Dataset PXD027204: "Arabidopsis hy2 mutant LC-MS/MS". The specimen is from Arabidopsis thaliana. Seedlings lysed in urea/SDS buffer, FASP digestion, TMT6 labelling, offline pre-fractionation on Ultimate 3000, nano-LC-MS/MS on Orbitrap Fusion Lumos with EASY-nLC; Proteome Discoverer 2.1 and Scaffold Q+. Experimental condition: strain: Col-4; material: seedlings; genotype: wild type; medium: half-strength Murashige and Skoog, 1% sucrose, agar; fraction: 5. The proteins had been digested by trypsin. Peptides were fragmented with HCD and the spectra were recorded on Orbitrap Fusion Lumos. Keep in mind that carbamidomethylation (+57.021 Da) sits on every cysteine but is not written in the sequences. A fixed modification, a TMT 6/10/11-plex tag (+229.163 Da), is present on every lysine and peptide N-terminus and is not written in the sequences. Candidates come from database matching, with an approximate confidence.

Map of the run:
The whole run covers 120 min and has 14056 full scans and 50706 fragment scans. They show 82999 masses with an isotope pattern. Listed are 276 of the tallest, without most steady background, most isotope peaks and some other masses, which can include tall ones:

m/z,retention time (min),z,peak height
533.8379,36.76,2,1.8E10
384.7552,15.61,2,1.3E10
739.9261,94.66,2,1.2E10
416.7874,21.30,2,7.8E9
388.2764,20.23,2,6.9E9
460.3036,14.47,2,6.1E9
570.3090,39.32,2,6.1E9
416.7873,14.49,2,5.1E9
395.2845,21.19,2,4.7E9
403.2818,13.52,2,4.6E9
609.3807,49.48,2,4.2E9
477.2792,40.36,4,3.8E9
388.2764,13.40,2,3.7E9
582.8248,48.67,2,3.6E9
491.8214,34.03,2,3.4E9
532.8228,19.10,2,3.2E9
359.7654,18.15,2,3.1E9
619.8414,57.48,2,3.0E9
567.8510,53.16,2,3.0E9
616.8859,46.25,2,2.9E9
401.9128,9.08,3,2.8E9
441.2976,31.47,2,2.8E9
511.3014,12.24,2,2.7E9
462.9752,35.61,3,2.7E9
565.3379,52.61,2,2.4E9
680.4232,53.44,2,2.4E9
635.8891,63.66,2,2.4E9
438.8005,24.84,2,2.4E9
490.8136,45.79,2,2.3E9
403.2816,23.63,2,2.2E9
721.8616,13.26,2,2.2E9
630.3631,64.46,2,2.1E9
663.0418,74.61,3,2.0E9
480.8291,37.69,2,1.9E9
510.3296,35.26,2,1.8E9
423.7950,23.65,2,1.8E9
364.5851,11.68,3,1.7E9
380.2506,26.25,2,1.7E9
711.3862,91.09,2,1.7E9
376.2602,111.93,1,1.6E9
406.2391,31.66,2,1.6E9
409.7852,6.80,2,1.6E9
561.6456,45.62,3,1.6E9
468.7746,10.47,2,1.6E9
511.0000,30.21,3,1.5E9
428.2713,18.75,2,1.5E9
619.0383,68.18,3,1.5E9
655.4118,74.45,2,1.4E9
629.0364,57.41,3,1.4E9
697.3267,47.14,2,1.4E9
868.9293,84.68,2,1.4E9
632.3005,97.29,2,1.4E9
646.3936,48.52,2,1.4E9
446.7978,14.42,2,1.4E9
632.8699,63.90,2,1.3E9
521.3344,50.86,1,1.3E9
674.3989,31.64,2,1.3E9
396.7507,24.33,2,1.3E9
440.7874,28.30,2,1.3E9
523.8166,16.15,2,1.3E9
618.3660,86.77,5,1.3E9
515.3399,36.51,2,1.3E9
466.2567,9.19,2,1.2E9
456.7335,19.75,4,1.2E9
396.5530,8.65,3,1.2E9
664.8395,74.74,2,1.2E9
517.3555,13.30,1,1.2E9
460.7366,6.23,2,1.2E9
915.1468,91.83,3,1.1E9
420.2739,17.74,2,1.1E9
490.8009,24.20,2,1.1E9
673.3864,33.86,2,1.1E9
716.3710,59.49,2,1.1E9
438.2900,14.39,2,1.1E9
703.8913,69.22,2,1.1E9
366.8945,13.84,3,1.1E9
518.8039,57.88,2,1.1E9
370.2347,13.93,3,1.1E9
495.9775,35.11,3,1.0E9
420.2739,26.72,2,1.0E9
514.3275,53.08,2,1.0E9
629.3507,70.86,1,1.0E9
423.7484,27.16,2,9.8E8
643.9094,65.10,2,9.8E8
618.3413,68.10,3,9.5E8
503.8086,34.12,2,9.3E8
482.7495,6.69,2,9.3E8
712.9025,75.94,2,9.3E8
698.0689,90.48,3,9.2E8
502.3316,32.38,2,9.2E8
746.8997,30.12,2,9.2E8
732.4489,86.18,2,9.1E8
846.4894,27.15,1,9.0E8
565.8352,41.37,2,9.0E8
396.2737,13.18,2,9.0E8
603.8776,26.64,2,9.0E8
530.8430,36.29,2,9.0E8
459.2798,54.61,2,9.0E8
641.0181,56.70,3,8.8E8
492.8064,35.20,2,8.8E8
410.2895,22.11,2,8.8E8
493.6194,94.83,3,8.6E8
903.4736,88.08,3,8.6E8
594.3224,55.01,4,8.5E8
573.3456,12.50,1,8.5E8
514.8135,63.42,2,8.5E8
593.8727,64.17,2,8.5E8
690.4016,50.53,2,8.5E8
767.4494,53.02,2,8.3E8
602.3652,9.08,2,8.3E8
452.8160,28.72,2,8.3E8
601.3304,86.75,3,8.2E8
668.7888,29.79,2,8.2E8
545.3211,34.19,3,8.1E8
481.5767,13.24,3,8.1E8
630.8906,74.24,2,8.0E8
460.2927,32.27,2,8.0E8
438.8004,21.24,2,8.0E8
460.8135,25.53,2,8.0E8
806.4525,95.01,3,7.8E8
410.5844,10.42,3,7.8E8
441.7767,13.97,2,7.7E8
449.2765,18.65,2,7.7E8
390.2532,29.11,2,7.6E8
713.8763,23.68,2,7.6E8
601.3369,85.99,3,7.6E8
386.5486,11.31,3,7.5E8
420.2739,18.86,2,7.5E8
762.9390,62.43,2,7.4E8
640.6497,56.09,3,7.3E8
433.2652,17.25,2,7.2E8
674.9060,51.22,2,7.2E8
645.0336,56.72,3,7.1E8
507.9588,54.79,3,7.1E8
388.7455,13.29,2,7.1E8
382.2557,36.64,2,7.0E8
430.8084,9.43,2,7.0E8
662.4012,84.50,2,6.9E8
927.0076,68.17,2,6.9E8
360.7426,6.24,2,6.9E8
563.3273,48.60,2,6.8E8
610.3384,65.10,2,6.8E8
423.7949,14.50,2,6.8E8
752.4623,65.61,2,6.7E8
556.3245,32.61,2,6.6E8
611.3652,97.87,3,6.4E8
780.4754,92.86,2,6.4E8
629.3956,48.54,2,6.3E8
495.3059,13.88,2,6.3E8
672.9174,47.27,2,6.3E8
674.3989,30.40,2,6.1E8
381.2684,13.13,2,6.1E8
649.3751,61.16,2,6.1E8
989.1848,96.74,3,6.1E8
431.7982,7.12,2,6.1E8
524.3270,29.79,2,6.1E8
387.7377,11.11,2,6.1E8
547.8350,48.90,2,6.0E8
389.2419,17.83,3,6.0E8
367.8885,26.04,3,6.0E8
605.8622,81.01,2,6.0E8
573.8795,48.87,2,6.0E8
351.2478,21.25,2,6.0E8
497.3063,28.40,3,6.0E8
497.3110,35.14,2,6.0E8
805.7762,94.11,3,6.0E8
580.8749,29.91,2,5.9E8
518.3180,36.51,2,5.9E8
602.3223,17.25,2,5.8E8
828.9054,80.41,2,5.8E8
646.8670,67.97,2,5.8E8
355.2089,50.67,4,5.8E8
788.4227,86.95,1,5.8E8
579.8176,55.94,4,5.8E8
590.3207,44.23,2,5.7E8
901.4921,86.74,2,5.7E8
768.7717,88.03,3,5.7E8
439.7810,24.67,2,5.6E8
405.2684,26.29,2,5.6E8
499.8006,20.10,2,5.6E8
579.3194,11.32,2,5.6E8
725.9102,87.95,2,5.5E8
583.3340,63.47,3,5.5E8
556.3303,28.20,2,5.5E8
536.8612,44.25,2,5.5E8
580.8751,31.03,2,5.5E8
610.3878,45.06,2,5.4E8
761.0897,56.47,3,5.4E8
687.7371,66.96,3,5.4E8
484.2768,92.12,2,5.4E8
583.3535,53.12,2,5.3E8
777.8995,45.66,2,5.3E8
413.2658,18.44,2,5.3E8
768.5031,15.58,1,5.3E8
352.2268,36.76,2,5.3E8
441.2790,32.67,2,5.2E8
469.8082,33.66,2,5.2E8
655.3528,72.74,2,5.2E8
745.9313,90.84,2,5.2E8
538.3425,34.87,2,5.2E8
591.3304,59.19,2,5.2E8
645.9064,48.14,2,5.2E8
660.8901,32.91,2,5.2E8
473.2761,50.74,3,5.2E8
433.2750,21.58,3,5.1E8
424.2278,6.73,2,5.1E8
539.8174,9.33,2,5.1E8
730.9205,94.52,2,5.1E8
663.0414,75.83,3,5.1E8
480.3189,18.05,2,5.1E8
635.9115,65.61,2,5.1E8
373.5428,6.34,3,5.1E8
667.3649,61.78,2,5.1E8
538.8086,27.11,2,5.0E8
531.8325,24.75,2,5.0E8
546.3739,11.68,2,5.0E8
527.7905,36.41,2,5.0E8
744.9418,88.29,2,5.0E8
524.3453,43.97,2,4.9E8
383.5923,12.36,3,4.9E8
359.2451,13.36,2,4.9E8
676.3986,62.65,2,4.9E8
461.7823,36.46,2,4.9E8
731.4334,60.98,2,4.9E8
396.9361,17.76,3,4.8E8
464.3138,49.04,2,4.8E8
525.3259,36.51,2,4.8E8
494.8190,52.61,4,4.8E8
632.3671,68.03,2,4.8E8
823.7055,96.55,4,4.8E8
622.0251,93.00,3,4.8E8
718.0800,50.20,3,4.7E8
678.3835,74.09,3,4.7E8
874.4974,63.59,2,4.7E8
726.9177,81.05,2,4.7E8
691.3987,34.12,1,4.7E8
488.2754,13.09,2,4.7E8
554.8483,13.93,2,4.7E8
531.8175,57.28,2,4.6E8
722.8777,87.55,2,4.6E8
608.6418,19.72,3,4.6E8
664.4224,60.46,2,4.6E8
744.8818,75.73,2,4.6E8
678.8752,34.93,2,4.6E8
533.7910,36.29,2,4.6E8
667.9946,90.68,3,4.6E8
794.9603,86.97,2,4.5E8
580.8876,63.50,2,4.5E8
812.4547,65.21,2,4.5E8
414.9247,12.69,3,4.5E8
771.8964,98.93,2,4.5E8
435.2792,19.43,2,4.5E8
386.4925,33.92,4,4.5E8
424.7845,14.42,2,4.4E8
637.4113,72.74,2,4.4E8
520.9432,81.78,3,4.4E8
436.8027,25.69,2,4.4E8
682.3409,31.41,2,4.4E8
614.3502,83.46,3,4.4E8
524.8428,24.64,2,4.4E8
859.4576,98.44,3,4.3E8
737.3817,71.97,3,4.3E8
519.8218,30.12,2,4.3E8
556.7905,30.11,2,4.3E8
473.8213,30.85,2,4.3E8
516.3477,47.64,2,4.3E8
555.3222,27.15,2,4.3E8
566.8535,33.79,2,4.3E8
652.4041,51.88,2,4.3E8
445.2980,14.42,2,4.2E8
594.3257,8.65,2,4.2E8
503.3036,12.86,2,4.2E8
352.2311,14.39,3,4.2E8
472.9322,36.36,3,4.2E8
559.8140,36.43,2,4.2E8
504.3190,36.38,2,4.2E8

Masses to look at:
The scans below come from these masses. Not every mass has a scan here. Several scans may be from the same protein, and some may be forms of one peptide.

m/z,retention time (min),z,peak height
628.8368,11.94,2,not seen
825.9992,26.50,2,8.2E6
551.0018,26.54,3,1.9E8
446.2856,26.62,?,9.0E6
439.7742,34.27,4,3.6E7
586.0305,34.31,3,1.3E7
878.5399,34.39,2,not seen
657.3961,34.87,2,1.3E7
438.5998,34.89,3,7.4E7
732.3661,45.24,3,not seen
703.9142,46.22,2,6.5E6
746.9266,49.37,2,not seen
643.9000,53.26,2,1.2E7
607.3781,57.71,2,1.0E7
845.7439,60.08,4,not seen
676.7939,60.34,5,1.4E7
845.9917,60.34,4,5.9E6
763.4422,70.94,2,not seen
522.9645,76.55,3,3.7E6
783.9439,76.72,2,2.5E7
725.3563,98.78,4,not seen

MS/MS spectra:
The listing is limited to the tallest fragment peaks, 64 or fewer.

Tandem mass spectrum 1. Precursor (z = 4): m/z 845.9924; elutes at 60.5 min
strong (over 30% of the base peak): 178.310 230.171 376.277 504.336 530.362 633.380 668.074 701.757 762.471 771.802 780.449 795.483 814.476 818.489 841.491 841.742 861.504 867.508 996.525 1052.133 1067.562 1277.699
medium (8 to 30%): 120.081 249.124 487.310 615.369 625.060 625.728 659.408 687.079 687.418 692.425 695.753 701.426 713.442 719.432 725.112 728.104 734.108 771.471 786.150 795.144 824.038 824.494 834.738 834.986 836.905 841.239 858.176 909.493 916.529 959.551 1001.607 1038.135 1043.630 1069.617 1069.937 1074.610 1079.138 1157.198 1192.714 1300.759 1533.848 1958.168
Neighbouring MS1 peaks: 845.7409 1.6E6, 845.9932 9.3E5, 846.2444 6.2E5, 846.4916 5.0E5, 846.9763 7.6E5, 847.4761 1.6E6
Peak annotations: immonium F = 120.08, intact tag = 230.17, y1 = 376.28, y2-NH3 = 487.31, y2 = 504.34, b3++ = 530.36, y3-H2O = 615.37, b8+++ = 625.06, y3 = 633.38, b9+++ = 668.07, b10+++ = 701.76, b11+++ = 734.11, b12+++ = 771.80, y4 = 780.45, b13+++ = 795.48, b6++ = 824.04, b14+++ = 824.49, precursor-H2O++++ = 841.24, precursor-NH3++++ = 841.49, precursor-NH3++++ iso1 = 841.74, b15+++ = 867.51, y5 = 909.49, b16+++ = 916.53, b17+++ = 959.55, y6 = 996.53, b9++ = 1001.61, b10++ = 1052.13, y7 = 1067.56, b12++ = 1157.20, b13++ = 1192.71, y9 = 1277.70, b15++ = 1300.76
First choice: KKDETKPEETPIASEFEQK picked at isotope +1 (near certain, 99%)
Protein: Dehydrin ERD14 (ERD14, P42763)

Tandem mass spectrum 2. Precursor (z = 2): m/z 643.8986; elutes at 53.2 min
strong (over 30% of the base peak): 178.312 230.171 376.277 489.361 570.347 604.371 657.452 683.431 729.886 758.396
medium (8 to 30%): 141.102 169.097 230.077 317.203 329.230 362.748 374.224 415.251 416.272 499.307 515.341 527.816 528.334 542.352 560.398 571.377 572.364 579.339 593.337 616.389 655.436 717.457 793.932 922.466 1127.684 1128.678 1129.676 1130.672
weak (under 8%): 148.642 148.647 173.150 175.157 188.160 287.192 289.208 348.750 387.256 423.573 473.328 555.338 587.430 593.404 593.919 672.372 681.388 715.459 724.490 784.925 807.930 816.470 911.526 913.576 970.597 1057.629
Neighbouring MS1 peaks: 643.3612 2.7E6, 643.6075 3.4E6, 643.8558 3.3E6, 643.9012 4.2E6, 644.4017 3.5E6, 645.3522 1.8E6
Peak annotations: intact tag = 230.17, a1 = 289.21, b1 = 317.20, b2 = 374.22, y1 = 376.28, a4 = 542.35, b4 = 570.35, y3 = 604.37, a5 = 655.44, b5 = 683.43, y4 = 717.46, b7 = 911.53, y6 = 913.58, y7 = 970.60
First choice: SGPVIPMK (toss-up, 60%); or something unlisted (toss-up, 40%)
Protein: Amine oxidase [copper-containing] zeta, peroxisomal (CuAOzeta, Q8L866), if the peptide is right

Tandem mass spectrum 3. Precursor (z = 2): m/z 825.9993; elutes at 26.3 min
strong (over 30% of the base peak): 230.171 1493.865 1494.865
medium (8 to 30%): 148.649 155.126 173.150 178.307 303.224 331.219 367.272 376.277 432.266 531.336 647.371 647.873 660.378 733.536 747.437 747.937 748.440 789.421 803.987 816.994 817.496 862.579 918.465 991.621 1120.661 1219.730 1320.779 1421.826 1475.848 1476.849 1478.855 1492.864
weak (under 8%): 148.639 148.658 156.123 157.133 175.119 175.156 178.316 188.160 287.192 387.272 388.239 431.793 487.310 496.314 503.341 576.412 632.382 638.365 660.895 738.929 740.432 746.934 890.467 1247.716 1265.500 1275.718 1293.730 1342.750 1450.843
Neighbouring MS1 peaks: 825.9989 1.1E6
Peak annotations: intact tag = 230.17, a1 = 303.22, b1 = 331.22, y1 = 376.28, b2 = 432.27, y4-H2O++ = 487.31, y4++ = 496.31, a3 = 503.34, b3 = 531.34, a4 = 632.38, b7++ = 638.37, b4 = 660.38, y7++ = 660.90, y2 = 733.54, b5 = 789.42, precursor-H2O++ = 816.99, precursor-H2O++ iso1 = 817.50, y3 = 862.58, a6 = 890.47, b6 = 918.47, y4 = 991.62, y5 = 1120.66, y6 = 1219.73, b7 = 1275.72, y7 = 1320.78
First choice: TTVEEEKK (near certain, 99%)
Protein: Dehydrin ERD14 (ERD14, P42763)

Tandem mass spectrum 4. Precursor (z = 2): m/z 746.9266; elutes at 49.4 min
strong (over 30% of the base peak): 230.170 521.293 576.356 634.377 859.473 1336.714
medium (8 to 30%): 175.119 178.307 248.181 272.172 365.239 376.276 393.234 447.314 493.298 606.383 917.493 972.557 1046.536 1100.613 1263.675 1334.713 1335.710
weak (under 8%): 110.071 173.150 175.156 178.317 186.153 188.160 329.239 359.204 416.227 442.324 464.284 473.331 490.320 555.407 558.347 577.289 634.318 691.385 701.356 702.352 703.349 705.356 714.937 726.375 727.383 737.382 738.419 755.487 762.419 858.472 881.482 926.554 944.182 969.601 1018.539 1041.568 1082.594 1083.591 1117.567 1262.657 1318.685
Peak annotations: intact tag = 230.17, a1 = 365.24, y1 = 376.28, b1 = 393.23, y2 = 447.31, a2 = 493.30, b2 = 521.29, y3-H2O = 558.35, y3 = 576.36, a3 = 606.38, b3 = 634.38, y4 = 691.39, y5 = 762.42, y6 = 859.47, b6 = 917.49, y7 = 972.56, a7 = 1018.54, b7 = 1046.54, y8-NH3 = 1083.59, y8 = 1100.61, b8 = 1117.57
First choice: YQLPADEAK (near certain, 99%)
Protein: RING-type E3 ubiquitin transferase (BTL06, Q9ZVU8)

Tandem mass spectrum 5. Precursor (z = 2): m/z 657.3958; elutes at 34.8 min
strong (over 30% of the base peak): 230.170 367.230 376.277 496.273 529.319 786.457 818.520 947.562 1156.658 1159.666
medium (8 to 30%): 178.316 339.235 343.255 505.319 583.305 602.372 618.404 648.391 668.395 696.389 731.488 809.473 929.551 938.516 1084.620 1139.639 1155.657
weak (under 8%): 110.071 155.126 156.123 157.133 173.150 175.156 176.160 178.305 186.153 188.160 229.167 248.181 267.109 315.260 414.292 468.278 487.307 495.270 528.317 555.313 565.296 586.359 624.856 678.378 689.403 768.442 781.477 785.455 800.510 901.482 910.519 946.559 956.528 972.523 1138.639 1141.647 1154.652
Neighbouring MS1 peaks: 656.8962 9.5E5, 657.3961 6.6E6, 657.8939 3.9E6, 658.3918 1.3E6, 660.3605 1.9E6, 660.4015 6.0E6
Peak annotations: immonium H = 110.07, intact tag = 230.17, a1 = 339.24, b1 = 367.23, y1 = 376.28, a2 = 468.28, y2-H2O = 487.31, b2 = 496.27, y2 = 505.32, a3 = 555.31, b3-H2O = 565.30, b3 = 583.31, y3 = 618.40, precursor-H2O++ = 648.39, a4 = 668.40, b4-H2O = 678.38, b4 = 696.39, y4 = 731.49, a5 = 781.48, y5-H2O = 800.51, b5 = 809.47, y5 = 818.52, a6 = 910.52, y6-H2O = 929.55, b6 = 938.52, y6 = 947.56
First choice: HESLLEK (near certain, 99%)
Protein: Dehydrin ERD14 (ERD14, P42763)

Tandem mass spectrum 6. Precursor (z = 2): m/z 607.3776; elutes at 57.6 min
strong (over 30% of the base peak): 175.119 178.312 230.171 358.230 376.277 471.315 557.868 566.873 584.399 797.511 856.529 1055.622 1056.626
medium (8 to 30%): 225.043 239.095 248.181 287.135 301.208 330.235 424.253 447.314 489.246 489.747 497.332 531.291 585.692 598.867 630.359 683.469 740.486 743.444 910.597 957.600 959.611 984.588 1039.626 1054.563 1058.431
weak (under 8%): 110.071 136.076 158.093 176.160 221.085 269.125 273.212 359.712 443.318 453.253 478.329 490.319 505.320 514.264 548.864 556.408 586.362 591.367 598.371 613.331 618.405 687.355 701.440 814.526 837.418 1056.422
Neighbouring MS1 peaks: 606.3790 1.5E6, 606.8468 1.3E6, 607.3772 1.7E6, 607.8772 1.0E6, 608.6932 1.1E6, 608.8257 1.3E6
Peak annotations: y1-NH3 = 158.09, y1 = 175.12, intact tag = 230.17, y2-NH3 = 287.14, a1 = 330.24, b1 = 358.23, a2 = 443.32, b2 = 471.32, y5-NH3 = 514.26, y5 = 531.29, a3 = 556.41, b3 = 584.40, precursor-H2O++ = 598.37, precursor-NH3++ = 598.87, y6-NH3 = 613.33, y6 = 630.36, b4 = 683.47, b5 = 740.49, y7 = 743.44, b6 = 797.51, y8 = 856.53, b7 = 910.60
First choice: QLIVGGLER (near certain, 99%)
Protein: Lysine--tRNA ligase, cytoplasmic (At3g11710, Q9ZPI1)

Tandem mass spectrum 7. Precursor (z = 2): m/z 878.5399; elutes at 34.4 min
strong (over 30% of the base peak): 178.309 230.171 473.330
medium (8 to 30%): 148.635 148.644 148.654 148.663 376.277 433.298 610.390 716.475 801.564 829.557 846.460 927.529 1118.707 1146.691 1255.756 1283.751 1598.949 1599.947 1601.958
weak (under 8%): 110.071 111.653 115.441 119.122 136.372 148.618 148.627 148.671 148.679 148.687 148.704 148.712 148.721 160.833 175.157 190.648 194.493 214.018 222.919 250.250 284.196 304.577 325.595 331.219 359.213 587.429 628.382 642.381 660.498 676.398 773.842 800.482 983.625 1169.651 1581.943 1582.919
Peak annotations: immonium H = 110.07, intact tag = 230.17, a1 = 331.22, b1 = 359.21, y1 = 376.28, y2 = 473.33, y3 = 610.39, b7++ = 642.38, b2 = 716.48, a3 = 801.56, b3 = 829.56, y6 = 927.53, b5 = 983.63, a6 = 1118.71, b6 = 1146.69, a7 = 1255.76, b7 = 1283.75
First choice: EKLPGYHPK (near certain, 99%)
Protein: Dehydrin ERD14 (ERD14, P42763)

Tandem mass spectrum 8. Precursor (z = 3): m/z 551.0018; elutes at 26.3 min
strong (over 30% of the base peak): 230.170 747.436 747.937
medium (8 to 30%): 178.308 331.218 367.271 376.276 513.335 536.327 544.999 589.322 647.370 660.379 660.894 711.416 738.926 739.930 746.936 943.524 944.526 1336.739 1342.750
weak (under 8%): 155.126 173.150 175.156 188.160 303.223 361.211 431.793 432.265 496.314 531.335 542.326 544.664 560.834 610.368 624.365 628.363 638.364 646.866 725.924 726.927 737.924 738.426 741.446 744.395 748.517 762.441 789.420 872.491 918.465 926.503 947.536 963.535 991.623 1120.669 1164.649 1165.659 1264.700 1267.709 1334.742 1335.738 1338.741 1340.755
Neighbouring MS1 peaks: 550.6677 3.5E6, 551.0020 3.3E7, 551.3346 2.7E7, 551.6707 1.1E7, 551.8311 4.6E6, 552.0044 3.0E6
The same neutral mass as scan 3, in a different charge state and at about the same time. Shared peaks include scan 3's b5, b6, b7++, y1, y4, y4++, y5 and y7++.
Peak annotations: intact tag = 230.17, a1 = 303.22, b1 = 331.22, y2++ = 367.27, y1 = 376.28, y3++ = 431.79, b2 = 432.27, y4++ = 496.31, b3 = 531.34, precursor-H2O+++ = 545.00, y5++ = 560.83, y6++ = 610.37, b7++ = 638.36, b4 = 660.38, y7++ = 660.89, b5 = 789.42, b6 = 918.47, y4 = 991.62, y5 = 1120.67
First choice: TTVEEEKK (near certain, 99%)
Protein: Dehydrin ERD14 (ERD14, P42763)

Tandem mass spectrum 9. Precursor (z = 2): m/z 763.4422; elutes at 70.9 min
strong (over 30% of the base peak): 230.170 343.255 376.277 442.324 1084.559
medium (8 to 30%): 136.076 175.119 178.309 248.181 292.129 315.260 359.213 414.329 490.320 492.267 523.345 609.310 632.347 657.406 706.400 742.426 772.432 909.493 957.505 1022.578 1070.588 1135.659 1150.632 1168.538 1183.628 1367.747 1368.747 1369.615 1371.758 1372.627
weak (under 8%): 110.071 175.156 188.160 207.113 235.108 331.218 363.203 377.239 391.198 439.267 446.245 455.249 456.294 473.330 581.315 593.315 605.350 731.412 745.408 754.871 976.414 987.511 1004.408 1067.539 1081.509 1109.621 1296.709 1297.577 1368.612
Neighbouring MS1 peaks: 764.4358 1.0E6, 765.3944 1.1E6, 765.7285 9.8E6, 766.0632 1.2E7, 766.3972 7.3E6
Peak annotations: y1 = 175.12, intact tag = 230.17, a1 = 315.26, b1 = 343.26, a2 = 414.33, y4-NH3 = 439.27, b2 = 442.32, y4 = 456.29, b7 = 957.51, y9 = 987.51, y10-NH3 = 1067.54, b8 = 1070.59, y10 = 1084.56, y11 = 1183.63
First choice: LVPGSNCLPLAR (near certain, 99%)
Protein: Amine oxidase [copper-containing] zeta, peroxisomal (CuAOzeta, Q8L866)

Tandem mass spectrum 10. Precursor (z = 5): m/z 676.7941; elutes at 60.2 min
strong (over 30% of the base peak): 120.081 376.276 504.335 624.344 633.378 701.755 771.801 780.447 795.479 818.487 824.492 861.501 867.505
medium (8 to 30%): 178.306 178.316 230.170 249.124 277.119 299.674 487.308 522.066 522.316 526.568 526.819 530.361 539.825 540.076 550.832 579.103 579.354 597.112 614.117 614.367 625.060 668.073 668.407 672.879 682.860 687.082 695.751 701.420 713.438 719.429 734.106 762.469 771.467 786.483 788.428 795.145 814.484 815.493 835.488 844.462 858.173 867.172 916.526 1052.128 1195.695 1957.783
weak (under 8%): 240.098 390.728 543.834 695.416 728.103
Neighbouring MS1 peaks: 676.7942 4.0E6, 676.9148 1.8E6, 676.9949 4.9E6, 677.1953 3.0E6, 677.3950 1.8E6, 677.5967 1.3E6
Peak annotations: immonium F = 120.08, intact tag = 230.17, internal EF-CO = 249.12, internal EF = 277.12, y1 = 376.28, y4++ = 390.73, y2-NH3 = 487.31, y2 = 504.34, b3++ = 530.36, b8+++ = 625.06, y3 = 633.38, b9+++ = 668.07, b9+++ iso1 = 668.41, b10+++ = 701.76, b11+++ = 734.11, b12+++ = 771.80, y4 = 780.45, b13+++ = 795.48, b14+++ = 824.49, b15+++ = 867.51, b16+++ = 916.53, b10++ = 1052.13
First choice: KKDETKPEETPIASEFEQK (near certain, 99%)
Protein: Dehydrin ERD14 (ERD14, P42763)

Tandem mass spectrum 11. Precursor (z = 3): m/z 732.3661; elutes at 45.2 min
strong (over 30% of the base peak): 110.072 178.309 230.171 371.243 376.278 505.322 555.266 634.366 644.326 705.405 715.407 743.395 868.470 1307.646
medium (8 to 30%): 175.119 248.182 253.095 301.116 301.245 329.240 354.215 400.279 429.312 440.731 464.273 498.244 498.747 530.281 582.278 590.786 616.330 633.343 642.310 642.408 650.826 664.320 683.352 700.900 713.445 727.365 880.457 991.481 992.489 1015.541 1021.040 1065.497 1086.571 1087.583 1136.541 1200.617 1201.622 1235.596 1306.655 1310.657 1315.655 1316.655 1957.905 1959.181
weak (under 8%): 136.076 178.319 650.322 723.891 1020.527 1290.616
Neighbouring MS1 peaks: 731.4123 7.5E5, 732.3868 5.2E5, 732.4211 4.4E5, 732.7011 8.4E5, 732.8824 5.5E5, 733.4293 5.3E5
Peak annotations: immonium H = 110.07, immonium Y = 136.08, intact tag = 230.17, internal HN(deam) = 253.10, internal N(deam)NA = 301.12, y1 = 376.28, b6++ = 440.73, b7++ = 498.24, y2 = 505.32, b3 = 530.28, b8++ = 555.27, b9-NH3++ = 582.28, b9++ = 590.79, a4 = 616.33, y3 = 634.37, b4 = 644.33, b10++ = 664.32, y4 = 705.41, b5 = 743.40, y5 = 868.47, b6 = 880.46, y6 = 1015.54, y7 = 1086.57, y7 iso1 = 1087.58, y8 = 1200.62, y8 iso1 = 1201.62, y9 = 1315.66
First choice: GENNVHN(deam)NAFYAEEK (very likely, 95%)
Protein: Amine oxidase [copper-containing] zeta, peroxisomal (CuAOzeta, Q8L866)

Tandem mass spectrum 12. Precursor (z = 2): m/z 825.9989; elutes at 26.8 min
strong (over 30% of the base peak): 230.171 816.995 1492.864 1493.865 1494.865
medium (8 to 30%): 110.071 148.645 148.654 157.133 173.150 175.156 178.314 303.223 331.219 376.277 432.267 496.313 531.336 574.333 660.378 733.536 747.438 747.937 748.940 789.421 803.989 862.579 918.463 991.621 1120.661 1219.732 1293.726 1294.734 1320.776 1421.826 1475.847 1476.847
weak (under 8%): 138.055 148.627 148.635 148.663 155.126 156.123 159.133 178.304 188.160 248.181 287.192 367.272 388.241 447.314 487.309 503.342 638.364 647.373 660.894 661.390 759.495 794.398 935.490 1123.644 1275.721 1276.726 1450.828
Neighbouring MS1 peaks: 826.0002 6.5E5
The same neutral mass as scan 8, at another charge. Shared peaks include that scan's b5, b6, b7++, y1, y4, y4++, y5 and y7++.
Peak annotations: intact tag = 230.17, a1 = 303.22, b1 = 331.22, y1 = 376.28, b2 = 432.27, y4-H2O++ = 487.31, y4++ = 496.31, a3 = 503.34, b3 = 531.34, b7++ = 638.36, b4 = 660.38, y7++ = 660.89, y7++ iso1 = 661.39, y2 = 733.54, b5 = 789.42, precursor-H2O++ = 817.00, y3 = 862.58, b6 = 918.46, y4 = 991.62, y5 = 1120.66, y6 = 1219.73, b7 = 1275.72, b7 iso1 = 1276.73, y7 = 1320.78
First choice: TTVEEEKK (near certain, 99%)
Protein: Dehydrin ERD14 (ERD14, P42763)

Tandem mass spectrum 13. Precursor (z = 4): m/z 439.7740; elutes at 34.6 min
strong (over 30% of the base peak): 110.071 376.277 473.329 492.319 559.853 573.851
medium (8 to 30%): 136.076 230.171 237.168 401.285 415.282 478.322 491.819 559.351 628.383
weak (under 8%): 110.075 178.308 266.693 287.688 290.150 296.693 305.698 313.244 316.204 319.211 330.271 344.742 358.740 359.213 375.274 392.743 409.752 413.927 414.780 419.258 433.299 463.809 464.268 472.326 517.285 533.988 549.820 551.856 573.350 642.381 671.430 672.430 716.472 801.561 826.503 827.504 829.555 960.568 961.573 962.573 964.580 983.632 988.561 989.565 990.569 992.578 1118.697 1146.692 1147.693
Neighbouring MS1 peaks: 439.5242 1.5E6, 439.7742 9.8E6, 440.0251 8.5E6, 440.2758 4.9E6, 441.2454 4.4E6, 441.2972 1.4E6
The same neutral mass as scan 7, at another charge and at about the same time. The peaks in common include that scan's b1, b2, b3, b5, b6, b7++, y1 and y2.
Peak annotations: immonium H = 110.07, immonium Y = 136.08, intact tag = 230.17, y2++ = 237.17, y3++ = 305.70, b2++ = 358.74, b1 = 359.21, y1 = 376.28, b3++ = 415.28, b4++ = 463.81, y6++ = 464.27, y2 = 473.33, b5++ = 492.32, b6++ = 573.85, b7++ = 642.38, b2 = 716.47, a3 = 801.56, b3 = 829.56, b5 = 983.63, a6 = 1118.70, b6 = 1146.69, b6 iso1 = 1147.69
First choice: EKLPGYHPK (near certain, 99%)
Protein: Dehydrin ERD14 (ERD14, P42763)

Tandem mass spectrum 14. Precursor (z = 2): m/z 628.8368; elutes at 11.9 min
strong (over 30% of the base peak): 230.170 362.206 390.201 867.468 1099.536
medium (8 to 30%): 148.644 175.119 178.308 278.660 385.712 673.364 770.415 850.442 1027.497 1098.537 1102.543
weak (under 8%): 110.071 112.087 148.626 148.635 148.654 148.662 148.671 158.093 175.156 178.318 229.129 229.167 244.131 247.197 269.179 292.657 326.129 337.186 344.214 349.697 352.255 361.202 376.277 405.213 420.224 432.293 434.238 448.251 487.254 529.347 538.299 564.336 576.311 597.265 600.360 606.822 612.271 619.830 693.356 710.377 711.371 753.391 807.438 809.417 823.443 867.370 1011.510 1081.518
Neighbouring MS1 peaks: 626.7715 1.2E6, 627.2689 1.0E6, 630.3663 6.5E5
Peak annotations: immonium R-NH3 = 112.09, y1-NH3 = 158.09, y1 = 175.12, y2-NH3 = 229.13, intact tag = 230.17, y6++ = 337.19, a1 = 362.21, y7++ = 385.71, b1 = 390.20, internal PPPQ = 420.22, y8++ = 434.24, y4 = 448.25, b2 = 487.25, y5 = 576.31, precursor-H2O++ = 619.83, y6 = 673.36, y7-NH3 = 753.39, y7 = 770.42, b5 = 809.42, y8-NH3 = 850.44, y8 = 867.47, b7 = 1011.51
First choice: CPPPQTTAR (near certain, 99%)
Protein: Lysine--tRNA ligase, cytoplasmic (At3g11710, Q9ZPI1)

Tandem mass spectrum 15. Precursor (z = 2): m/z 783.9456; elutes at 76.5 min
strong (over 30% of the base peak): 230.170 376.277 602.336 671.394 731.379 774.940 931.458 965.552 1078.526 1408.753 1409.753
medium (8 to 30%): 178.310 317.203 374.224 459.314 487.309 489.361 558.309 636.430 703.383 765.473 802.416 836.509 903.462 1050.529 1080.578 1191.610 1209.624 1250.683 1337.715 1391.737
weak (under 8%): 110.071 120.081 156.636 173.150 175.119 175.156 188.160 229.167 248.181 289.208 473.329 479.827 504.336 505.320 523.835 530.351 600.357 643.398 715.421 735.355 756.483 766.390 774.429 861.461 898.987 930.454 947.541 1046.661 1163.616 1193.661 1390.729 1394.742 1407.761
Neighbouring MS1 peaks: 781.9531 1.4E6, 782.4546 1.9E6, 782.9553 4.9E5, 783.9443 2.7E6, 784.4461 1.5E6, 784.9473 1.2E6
Peak annotations: immonium F = 120.08, intact tag = 230.17, a1 = 289.21, b1 = 317.20, b2 = 374.22, y1 = 376.28, a3 = 459.31, b3 = 487.31, y2 = 489.36, b4 = 602.34, y3 = 636.43, a5 = 703.38, b5 = 731.38, y4 = 765.47, precursor-H2O++ = 774.94, b6 = 802.42, y5 = 836.51, a7 = 903.46, b7 = 931.46, y6-H2O = 947.54, y6 = 965.55, a8 = 1050.53, b8 = 1078.53, y7 = 1080.58, a9 = 1163.62, b9 = 1191.61, y8 = 1193.66, y9 = 1250.68
First choice: SGLDEAEFLK (near certain, 99%)
Protein: Lysine--tRNA ligase, cytoplasmic (At3g11710, Q9ZPI1)

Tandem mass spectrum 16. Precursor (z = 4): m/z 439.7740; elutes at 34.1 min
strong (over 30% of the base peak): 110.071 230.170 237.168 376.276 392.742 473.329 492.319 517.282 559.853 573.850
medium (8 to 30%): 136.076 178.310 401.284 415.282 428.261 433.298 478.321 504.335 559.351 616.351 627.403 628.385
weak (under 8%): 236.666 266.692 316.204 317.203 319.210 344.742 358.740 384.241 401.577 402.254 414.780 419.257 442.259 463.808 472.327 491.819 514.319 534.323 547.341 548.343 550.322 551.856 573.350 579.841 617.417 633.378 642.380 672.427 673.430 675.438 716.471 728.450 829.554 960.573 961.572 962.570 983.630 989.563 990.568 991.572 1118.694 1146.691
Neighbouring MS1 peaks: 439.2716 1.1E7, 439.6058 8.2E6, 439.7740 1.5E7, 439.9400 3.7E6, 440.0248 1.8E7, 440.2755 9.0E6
Same precursor as scan 13. Recurring here: that scan's b5, b5++, b6, b6++, b7++, y1, y2 and y2++.
Peak annotations: immonium H = 110.07, immonium Y = 136.08, intact tag = 230.17, y2++ = 237.17, b2++ = 358.74, y1 = 376.28, b3++ = 415.28, b4++ = 463.81, y2 = 473.33, b5++ = 492.32, b6++ = 573.85, b7-H2O++ = 633.38, b7++ = 642.38, b2 = 716.47, b3 = 829.55, b5 = 983.63, a6 = 1118.69, b6 = 1146.69
First choice: EKLPGYHPK (near certain, 99%)
Protein: Dehydrin ERD14 (ERD14, P42763)

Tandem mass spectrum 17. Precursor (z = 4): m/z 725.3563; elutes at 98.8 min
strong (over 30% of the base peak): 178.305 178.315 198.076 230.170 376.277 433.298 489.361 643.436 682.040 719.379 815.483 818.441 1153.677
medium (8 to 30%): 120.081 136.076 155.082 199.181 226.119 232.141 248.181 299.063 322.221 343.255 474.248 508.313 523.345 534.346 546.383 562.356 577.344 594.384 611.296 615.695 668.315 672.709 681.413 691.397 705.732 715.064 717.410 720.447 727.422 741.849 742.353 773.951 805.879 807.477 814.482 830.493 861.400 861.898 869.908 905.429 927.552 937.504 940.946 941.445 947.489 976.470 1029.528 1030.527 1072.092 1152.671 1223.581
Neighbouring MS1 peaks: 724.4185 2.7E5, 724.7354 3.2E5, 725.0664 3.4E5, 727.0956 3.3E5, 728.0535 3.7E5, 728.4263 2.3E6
Peak annotations: none
First choice: none found

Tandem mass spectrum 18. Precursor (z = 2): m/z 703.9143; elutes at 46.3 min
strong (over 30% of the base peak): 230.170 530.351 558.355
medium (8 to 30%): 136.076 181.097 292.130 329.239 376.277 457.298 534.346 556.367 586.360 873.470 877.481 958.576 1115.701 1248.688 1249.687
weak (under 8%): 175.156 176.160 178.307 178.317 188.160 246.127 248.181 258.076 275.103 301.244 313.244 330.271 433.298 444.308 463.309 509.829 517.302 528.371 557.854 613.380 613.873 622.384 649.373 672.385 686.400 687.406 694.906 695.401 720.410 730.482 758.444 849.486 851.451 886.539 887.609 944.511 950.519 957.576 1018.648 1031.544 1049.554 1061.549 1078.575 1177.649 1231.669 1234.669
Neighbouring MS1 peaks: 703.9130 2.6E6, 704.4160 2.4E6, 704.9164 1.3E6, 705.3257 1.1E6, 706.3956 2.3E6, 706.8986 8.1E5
Peak annotations: intact tag = 230.17, a1 = 301.24, b1 = 329.24, y1 = 376.28, b2 = 457.30, y2 = 463.31, a3 = 528.37, y3 = 534.35, b3 = 556.37, y4 = 649.37, b4 = 687.41, precursor-H2O++ = 694.91, precursor-NH3++ = 695.40, y5 = 720.41, b5 = 758.44, y6 = 851.45, b6 = 873.47, b7 = 944.51, y7 = 950.52, b8 = 1031.54, y8-NH3 = 1061.55, y8 = 1078.58
First choice: VQVMADASK (very likely, 90%)
Protein: Lysine--tRNA ligase, cytoplasmic (At3g11710, Q9ZPI1)

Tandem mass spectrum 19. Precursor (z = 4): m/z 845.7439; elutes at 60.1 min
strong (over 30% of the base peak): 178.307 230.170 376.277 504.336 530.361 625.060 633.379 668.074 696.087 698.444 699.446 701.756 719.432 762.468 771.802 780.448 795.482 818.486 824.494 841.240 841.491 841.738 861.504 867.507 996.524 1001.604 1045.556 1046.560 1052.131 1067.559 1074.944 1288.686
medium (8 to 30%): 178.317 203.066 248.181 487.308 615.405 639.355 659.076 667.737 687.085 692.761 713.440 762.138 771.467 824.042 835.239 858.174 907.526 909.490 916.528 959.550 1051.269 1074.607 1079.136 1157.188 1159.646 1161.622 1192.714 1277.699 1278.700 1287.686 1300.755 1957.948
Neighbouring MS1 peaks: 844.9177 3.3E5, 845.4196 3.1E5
Same neutral mass as scan 10, at another charge and at about the same time. Recurring here: scan 10's b13+++, b14+++, b15+++, b16+++, y1, y2, y3 and y4.
Peak annotations: intact tag = 230.17, y1 = 376.28, y2-NH3 = 487.31, y2 = 504.34, b3++ = 530.36, b8+++ = 625.06, y3 = 633.38, y9++ = 639.36, b9+++ = 668.07, b10+++ = 701.76, b12+++ = 771.80, y4 = 780.45, b13+++ = 795.48, b6++ = 824.04, b14+++ = 824.49, precursor-H2O++++ = 841.24, precursor-NH3++++ = 841.49, precursor-NH3++++ iso1 = 841.74, b15+++ = 867.51, y5 = 909.49, b16+++ = 916.53, b17+++ = 959.55, y6 = 996.52, b9++ = 1001.60, b10++ = 1052.13, y7 = 1067.56, b13++ = 1192.71, y9 = 1277.70, y9 iso1 = 1278.70, b15++ = 1300.76
First choice: KKDETKPEETPIASEFEQK (near certain, 99%)
Protein: Dehydrin ERD14 (ERD14, P42763)

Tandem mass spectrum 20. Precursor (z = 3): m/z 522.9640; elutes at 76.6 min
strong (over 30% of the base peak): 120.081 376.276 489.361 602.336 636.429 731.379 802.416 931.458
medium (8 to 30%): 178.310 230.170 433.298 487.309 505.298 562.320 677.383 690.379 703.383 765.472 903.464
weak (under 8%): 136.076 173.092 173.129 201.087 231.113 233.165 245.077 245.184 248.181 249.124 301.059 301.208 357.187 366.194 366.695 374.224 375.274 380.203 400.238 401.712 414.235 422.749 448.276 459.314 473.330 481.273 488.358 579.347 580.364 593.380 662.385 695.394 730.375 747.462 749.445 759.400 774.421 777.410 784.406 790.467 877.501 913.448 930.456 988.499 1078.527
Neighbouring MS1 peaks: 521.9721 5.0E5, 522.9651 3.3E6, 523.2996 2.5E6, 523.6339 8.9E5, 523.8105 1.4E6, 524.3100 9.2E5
The same neutral mass as scan 15, at another charge and at about the same time. The peaks in common include scan 15's b5, b6, b7, b8, y1, y2, y3 and y4.
Peak annotations: immonium F = 120.08, internal EA-CO = 173.09, internal EA = 201.09, intact tag = 230.17, internal DE = 245.08, y2++ = 245.18, b2 = 374.22, y1 = 376.28, a3 = 459.31, b3 = 487.31, y2 = 489.36, b4 = 602.34, y3 = 636.43, a5 = 703.38, b5 = 731.38, y4-H2O = 747.46, y4 = 765.47, a6 = 774.42, b6-H2O = 784.41, b6 = 802.42, a7 = 903.46, b7-H2O = 913.45, b7 = 931.46, b8 = 1078.53
First choice: SGLDEAEFLK (near certain, 99%)
Protein: Lysine--tRNA ligase, cytoplasmic (At3g11710, Q9ZPI1)

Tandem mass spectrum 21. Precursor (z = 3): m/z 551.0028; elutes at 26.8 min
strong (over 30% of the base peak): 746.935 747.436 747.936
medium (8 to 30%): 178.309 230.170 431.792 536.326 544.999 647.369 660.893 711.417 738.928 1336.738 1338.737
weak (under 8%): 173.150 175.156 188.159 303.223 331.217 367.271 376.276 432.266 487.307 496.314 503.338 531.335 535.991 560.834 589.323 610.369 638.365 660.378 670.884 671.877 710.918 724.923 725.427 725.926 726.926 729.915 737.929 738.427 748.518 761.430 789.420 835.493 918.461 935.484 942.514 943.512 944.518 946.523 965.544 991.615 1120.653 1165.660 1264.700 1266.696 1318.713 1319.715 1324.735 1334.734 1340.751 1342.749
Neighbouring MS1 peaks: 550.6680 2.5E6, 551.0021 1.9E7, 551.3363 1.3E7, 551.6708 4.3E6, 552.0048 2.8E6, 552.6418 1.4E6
Same neutral mass as scan 3, at another charge. Shared peaks include scan 3's b5, b6, b7++, y1, y4, y4++, y5 and y7++.
Peak annotations: intact tag = 230.17, a1 = 303.22, b1 = 331.22, y2++ = 367.27, y1 = 376.28, y3++ = 431.79, b2 = 432.27, y4-H2O++ = 487.31, y4++ = 496.31, a3 = 503.34, b3 = 531.34, precursor-H2O+++ = 545.00, y5++ = 560.83, y6++ = 610.37, b7++ = 638.37, b4 = 660.38, y7++ = 660.89, a5 = 761.43, b5 = 789.42, b6 = 918.46, y4 = 991.62, y5 = 1120.65
First choice: TTVEEEKK (near certain, 99%)
Protein: Dehydrin ERD14 (ERD14, P42763)

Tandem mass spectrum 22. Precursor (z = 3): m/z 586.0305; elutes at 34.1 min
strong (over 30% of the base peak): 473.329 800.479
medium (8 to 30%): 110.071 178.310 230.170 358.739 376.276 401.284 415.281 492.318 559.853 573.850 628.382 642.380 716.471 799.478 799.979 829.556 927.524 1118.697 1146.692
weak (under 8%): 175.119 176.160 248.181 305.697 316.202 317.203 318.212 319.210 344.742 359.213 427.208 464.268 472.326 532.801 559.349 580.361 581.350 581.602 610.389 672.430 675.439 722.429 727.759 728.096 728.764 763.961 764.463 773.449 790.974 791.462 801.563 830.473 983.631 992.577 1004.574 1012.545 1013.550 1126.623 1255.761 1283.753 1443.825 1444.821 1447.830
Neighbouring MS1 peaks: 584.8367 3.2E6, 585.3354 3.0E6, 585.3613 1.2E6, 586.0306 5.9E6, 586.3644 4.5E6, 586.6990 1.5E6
Same neutral mass as scan 13, at another charge. The peaks in common include that scan's b5++, b6, b6++, b7++, y1, y2, y3++ and y6++.
Peak annotations: immonium H = 110.07, intact tag = 230.17, y3++ = 305.70, b2++ = 358.74, b1 = 359.21, y1 = 376.28, b3++ = 415.28, y6++ = 464.27, y2 = 473.33, b5++ = 492.32, b6++ = 573.85, y3 = 610.39, b7++ = 642.38, b2 = 716.47, y4 = 773.45, a3 = 801.56, b3 = 829.56, y5 = 830.47, y6 = 927.52, b5 = 983.63, a6 = 1118.70, b6 = 1146.69, a7 = 1255.76, b7 = 1283.75
First choice: EKLPGYHPK (near certain, 99%)
Protein: Dehydrin ERD14 (ERD14, P42763)

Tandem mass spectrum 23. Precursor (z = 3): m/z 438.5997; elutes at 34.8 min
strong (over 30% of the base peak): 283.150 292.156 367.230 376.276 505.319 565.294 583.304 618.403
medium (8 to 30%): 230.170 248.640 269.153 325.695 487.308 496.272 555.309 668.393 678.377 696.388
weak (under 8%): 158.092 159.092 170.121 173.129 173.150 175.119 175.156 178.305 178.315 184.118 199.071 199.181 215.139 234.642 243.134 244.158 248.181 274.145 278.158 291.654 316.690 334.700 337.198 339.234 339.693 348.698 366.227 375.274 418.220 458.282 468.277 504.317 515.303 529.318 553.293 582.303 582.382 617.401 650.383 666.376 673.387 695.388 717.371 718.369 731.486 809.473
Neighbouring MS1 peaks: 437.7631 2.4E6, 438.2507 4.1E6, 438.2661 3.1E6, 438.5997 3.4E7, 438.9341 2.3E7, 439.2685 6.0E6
Same neutral mass as scan 5, at another charge and at about the same time. Shared peaks include scan 5's b2, b3, b4, b5, y1, y2, y3 and y4.
Peak annotations: b1++ = 184.12, internal LE-CO = 215.14, intact tag = 230.17, internal LE = 243.13, y2-H2O++ = 244.16, b2++ = 248.64, b3-H2O++ = 283.15, b3++ = 292.16, a1 = 339.23, b4-H2O++ = 339.69, b4++ = 348.70, b1 = 367.23, y1 = 376.28, a2 = 468.28, y2-H2O = 487.31, b2 = 496.27, y2 = 505.32, a3 = 555.31, b3-H2O = 565.29, b3 = 583.30, y3 = 618.40, a4 = 668.39, b4-H2O = 678.38, b4 = 696.39, y4 = 731.49, b5 = 809.47
First choice: HESLLEK (near certain, 99%)
Protein: Dehydrin ERD14 (ERD14, P42763)

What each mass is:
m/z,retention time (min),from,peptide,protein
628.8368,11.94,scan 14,CPPPQTTAR,At3g11710
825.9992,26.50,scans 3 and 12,TTVEEEKK,ERD14
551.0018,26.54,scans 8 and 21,TTVEEEKK,ERD14
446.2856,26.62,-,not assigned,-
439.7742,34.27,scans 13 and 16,EKLPGYHPK,ERD14
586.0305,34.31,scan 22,EKLPGYHPK,ERD14
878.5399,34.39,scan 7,EKLPGYHPK,ERD14
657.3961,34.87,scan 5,HESLLEK,ERD14
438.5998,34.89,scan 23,HESLLEK,ERD14
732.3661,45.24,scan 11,GENNVHN(deam)NAFYAEEK,CuAOzeta
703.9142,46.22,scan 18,VQVMADASK,At3g11710
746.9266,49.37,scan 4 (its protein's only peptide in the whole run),YQLPADEAK,BTL06 (rests on one peptide)
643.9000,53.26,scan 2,SGPVIPMK (uncertain),"CuAOzeta, if the peptide is right"
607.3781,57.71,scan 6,QLIVGGLER,At3g11710
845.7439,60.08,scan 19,KKDETKPEETPIASEFEQK,ERD14
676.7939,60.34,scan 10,KKDETKPEETPIASEFEQK,ERD14
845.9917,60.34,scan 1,KKDETKPEETPIASEFEQK picked at isotope +1,ERD14
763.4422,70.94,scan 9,LVPGSNCLPLAR,CuAOzeta
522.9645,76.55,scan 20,SGLDEAEFLK,At3g11710
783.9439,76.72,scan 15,SGLDEAEFLK,At3g11710
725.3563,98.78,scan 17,not assigned,-

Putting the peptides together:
- Scans 1, 3, 5, 7, 8, 10, 12, 13, 16, 19, 21, 22 and 23: 4 peptides of Dehydrin ERD14 (ERD14, P42763). These scans cover residues 37-55, 67-73 and 166-182 of its 185 residues.
- Scans 6, 14, 15, 18 and 20: 4 peptides of Lysine--tRNA ligase, cytoplasmic (At3g11710, Q9ZPI1). These scans cover residues 168-186, 342-350 and 468-476 of its 626 residues.
- Scans 9 and 11: 2 peptides of Amine oxidase [copper-containing] zeta, peroxisomal (CuAOzeta, Q8L866). These scans cover residues 580-594 and 633-644 of its 776 residues. Scan 2 may belong here too.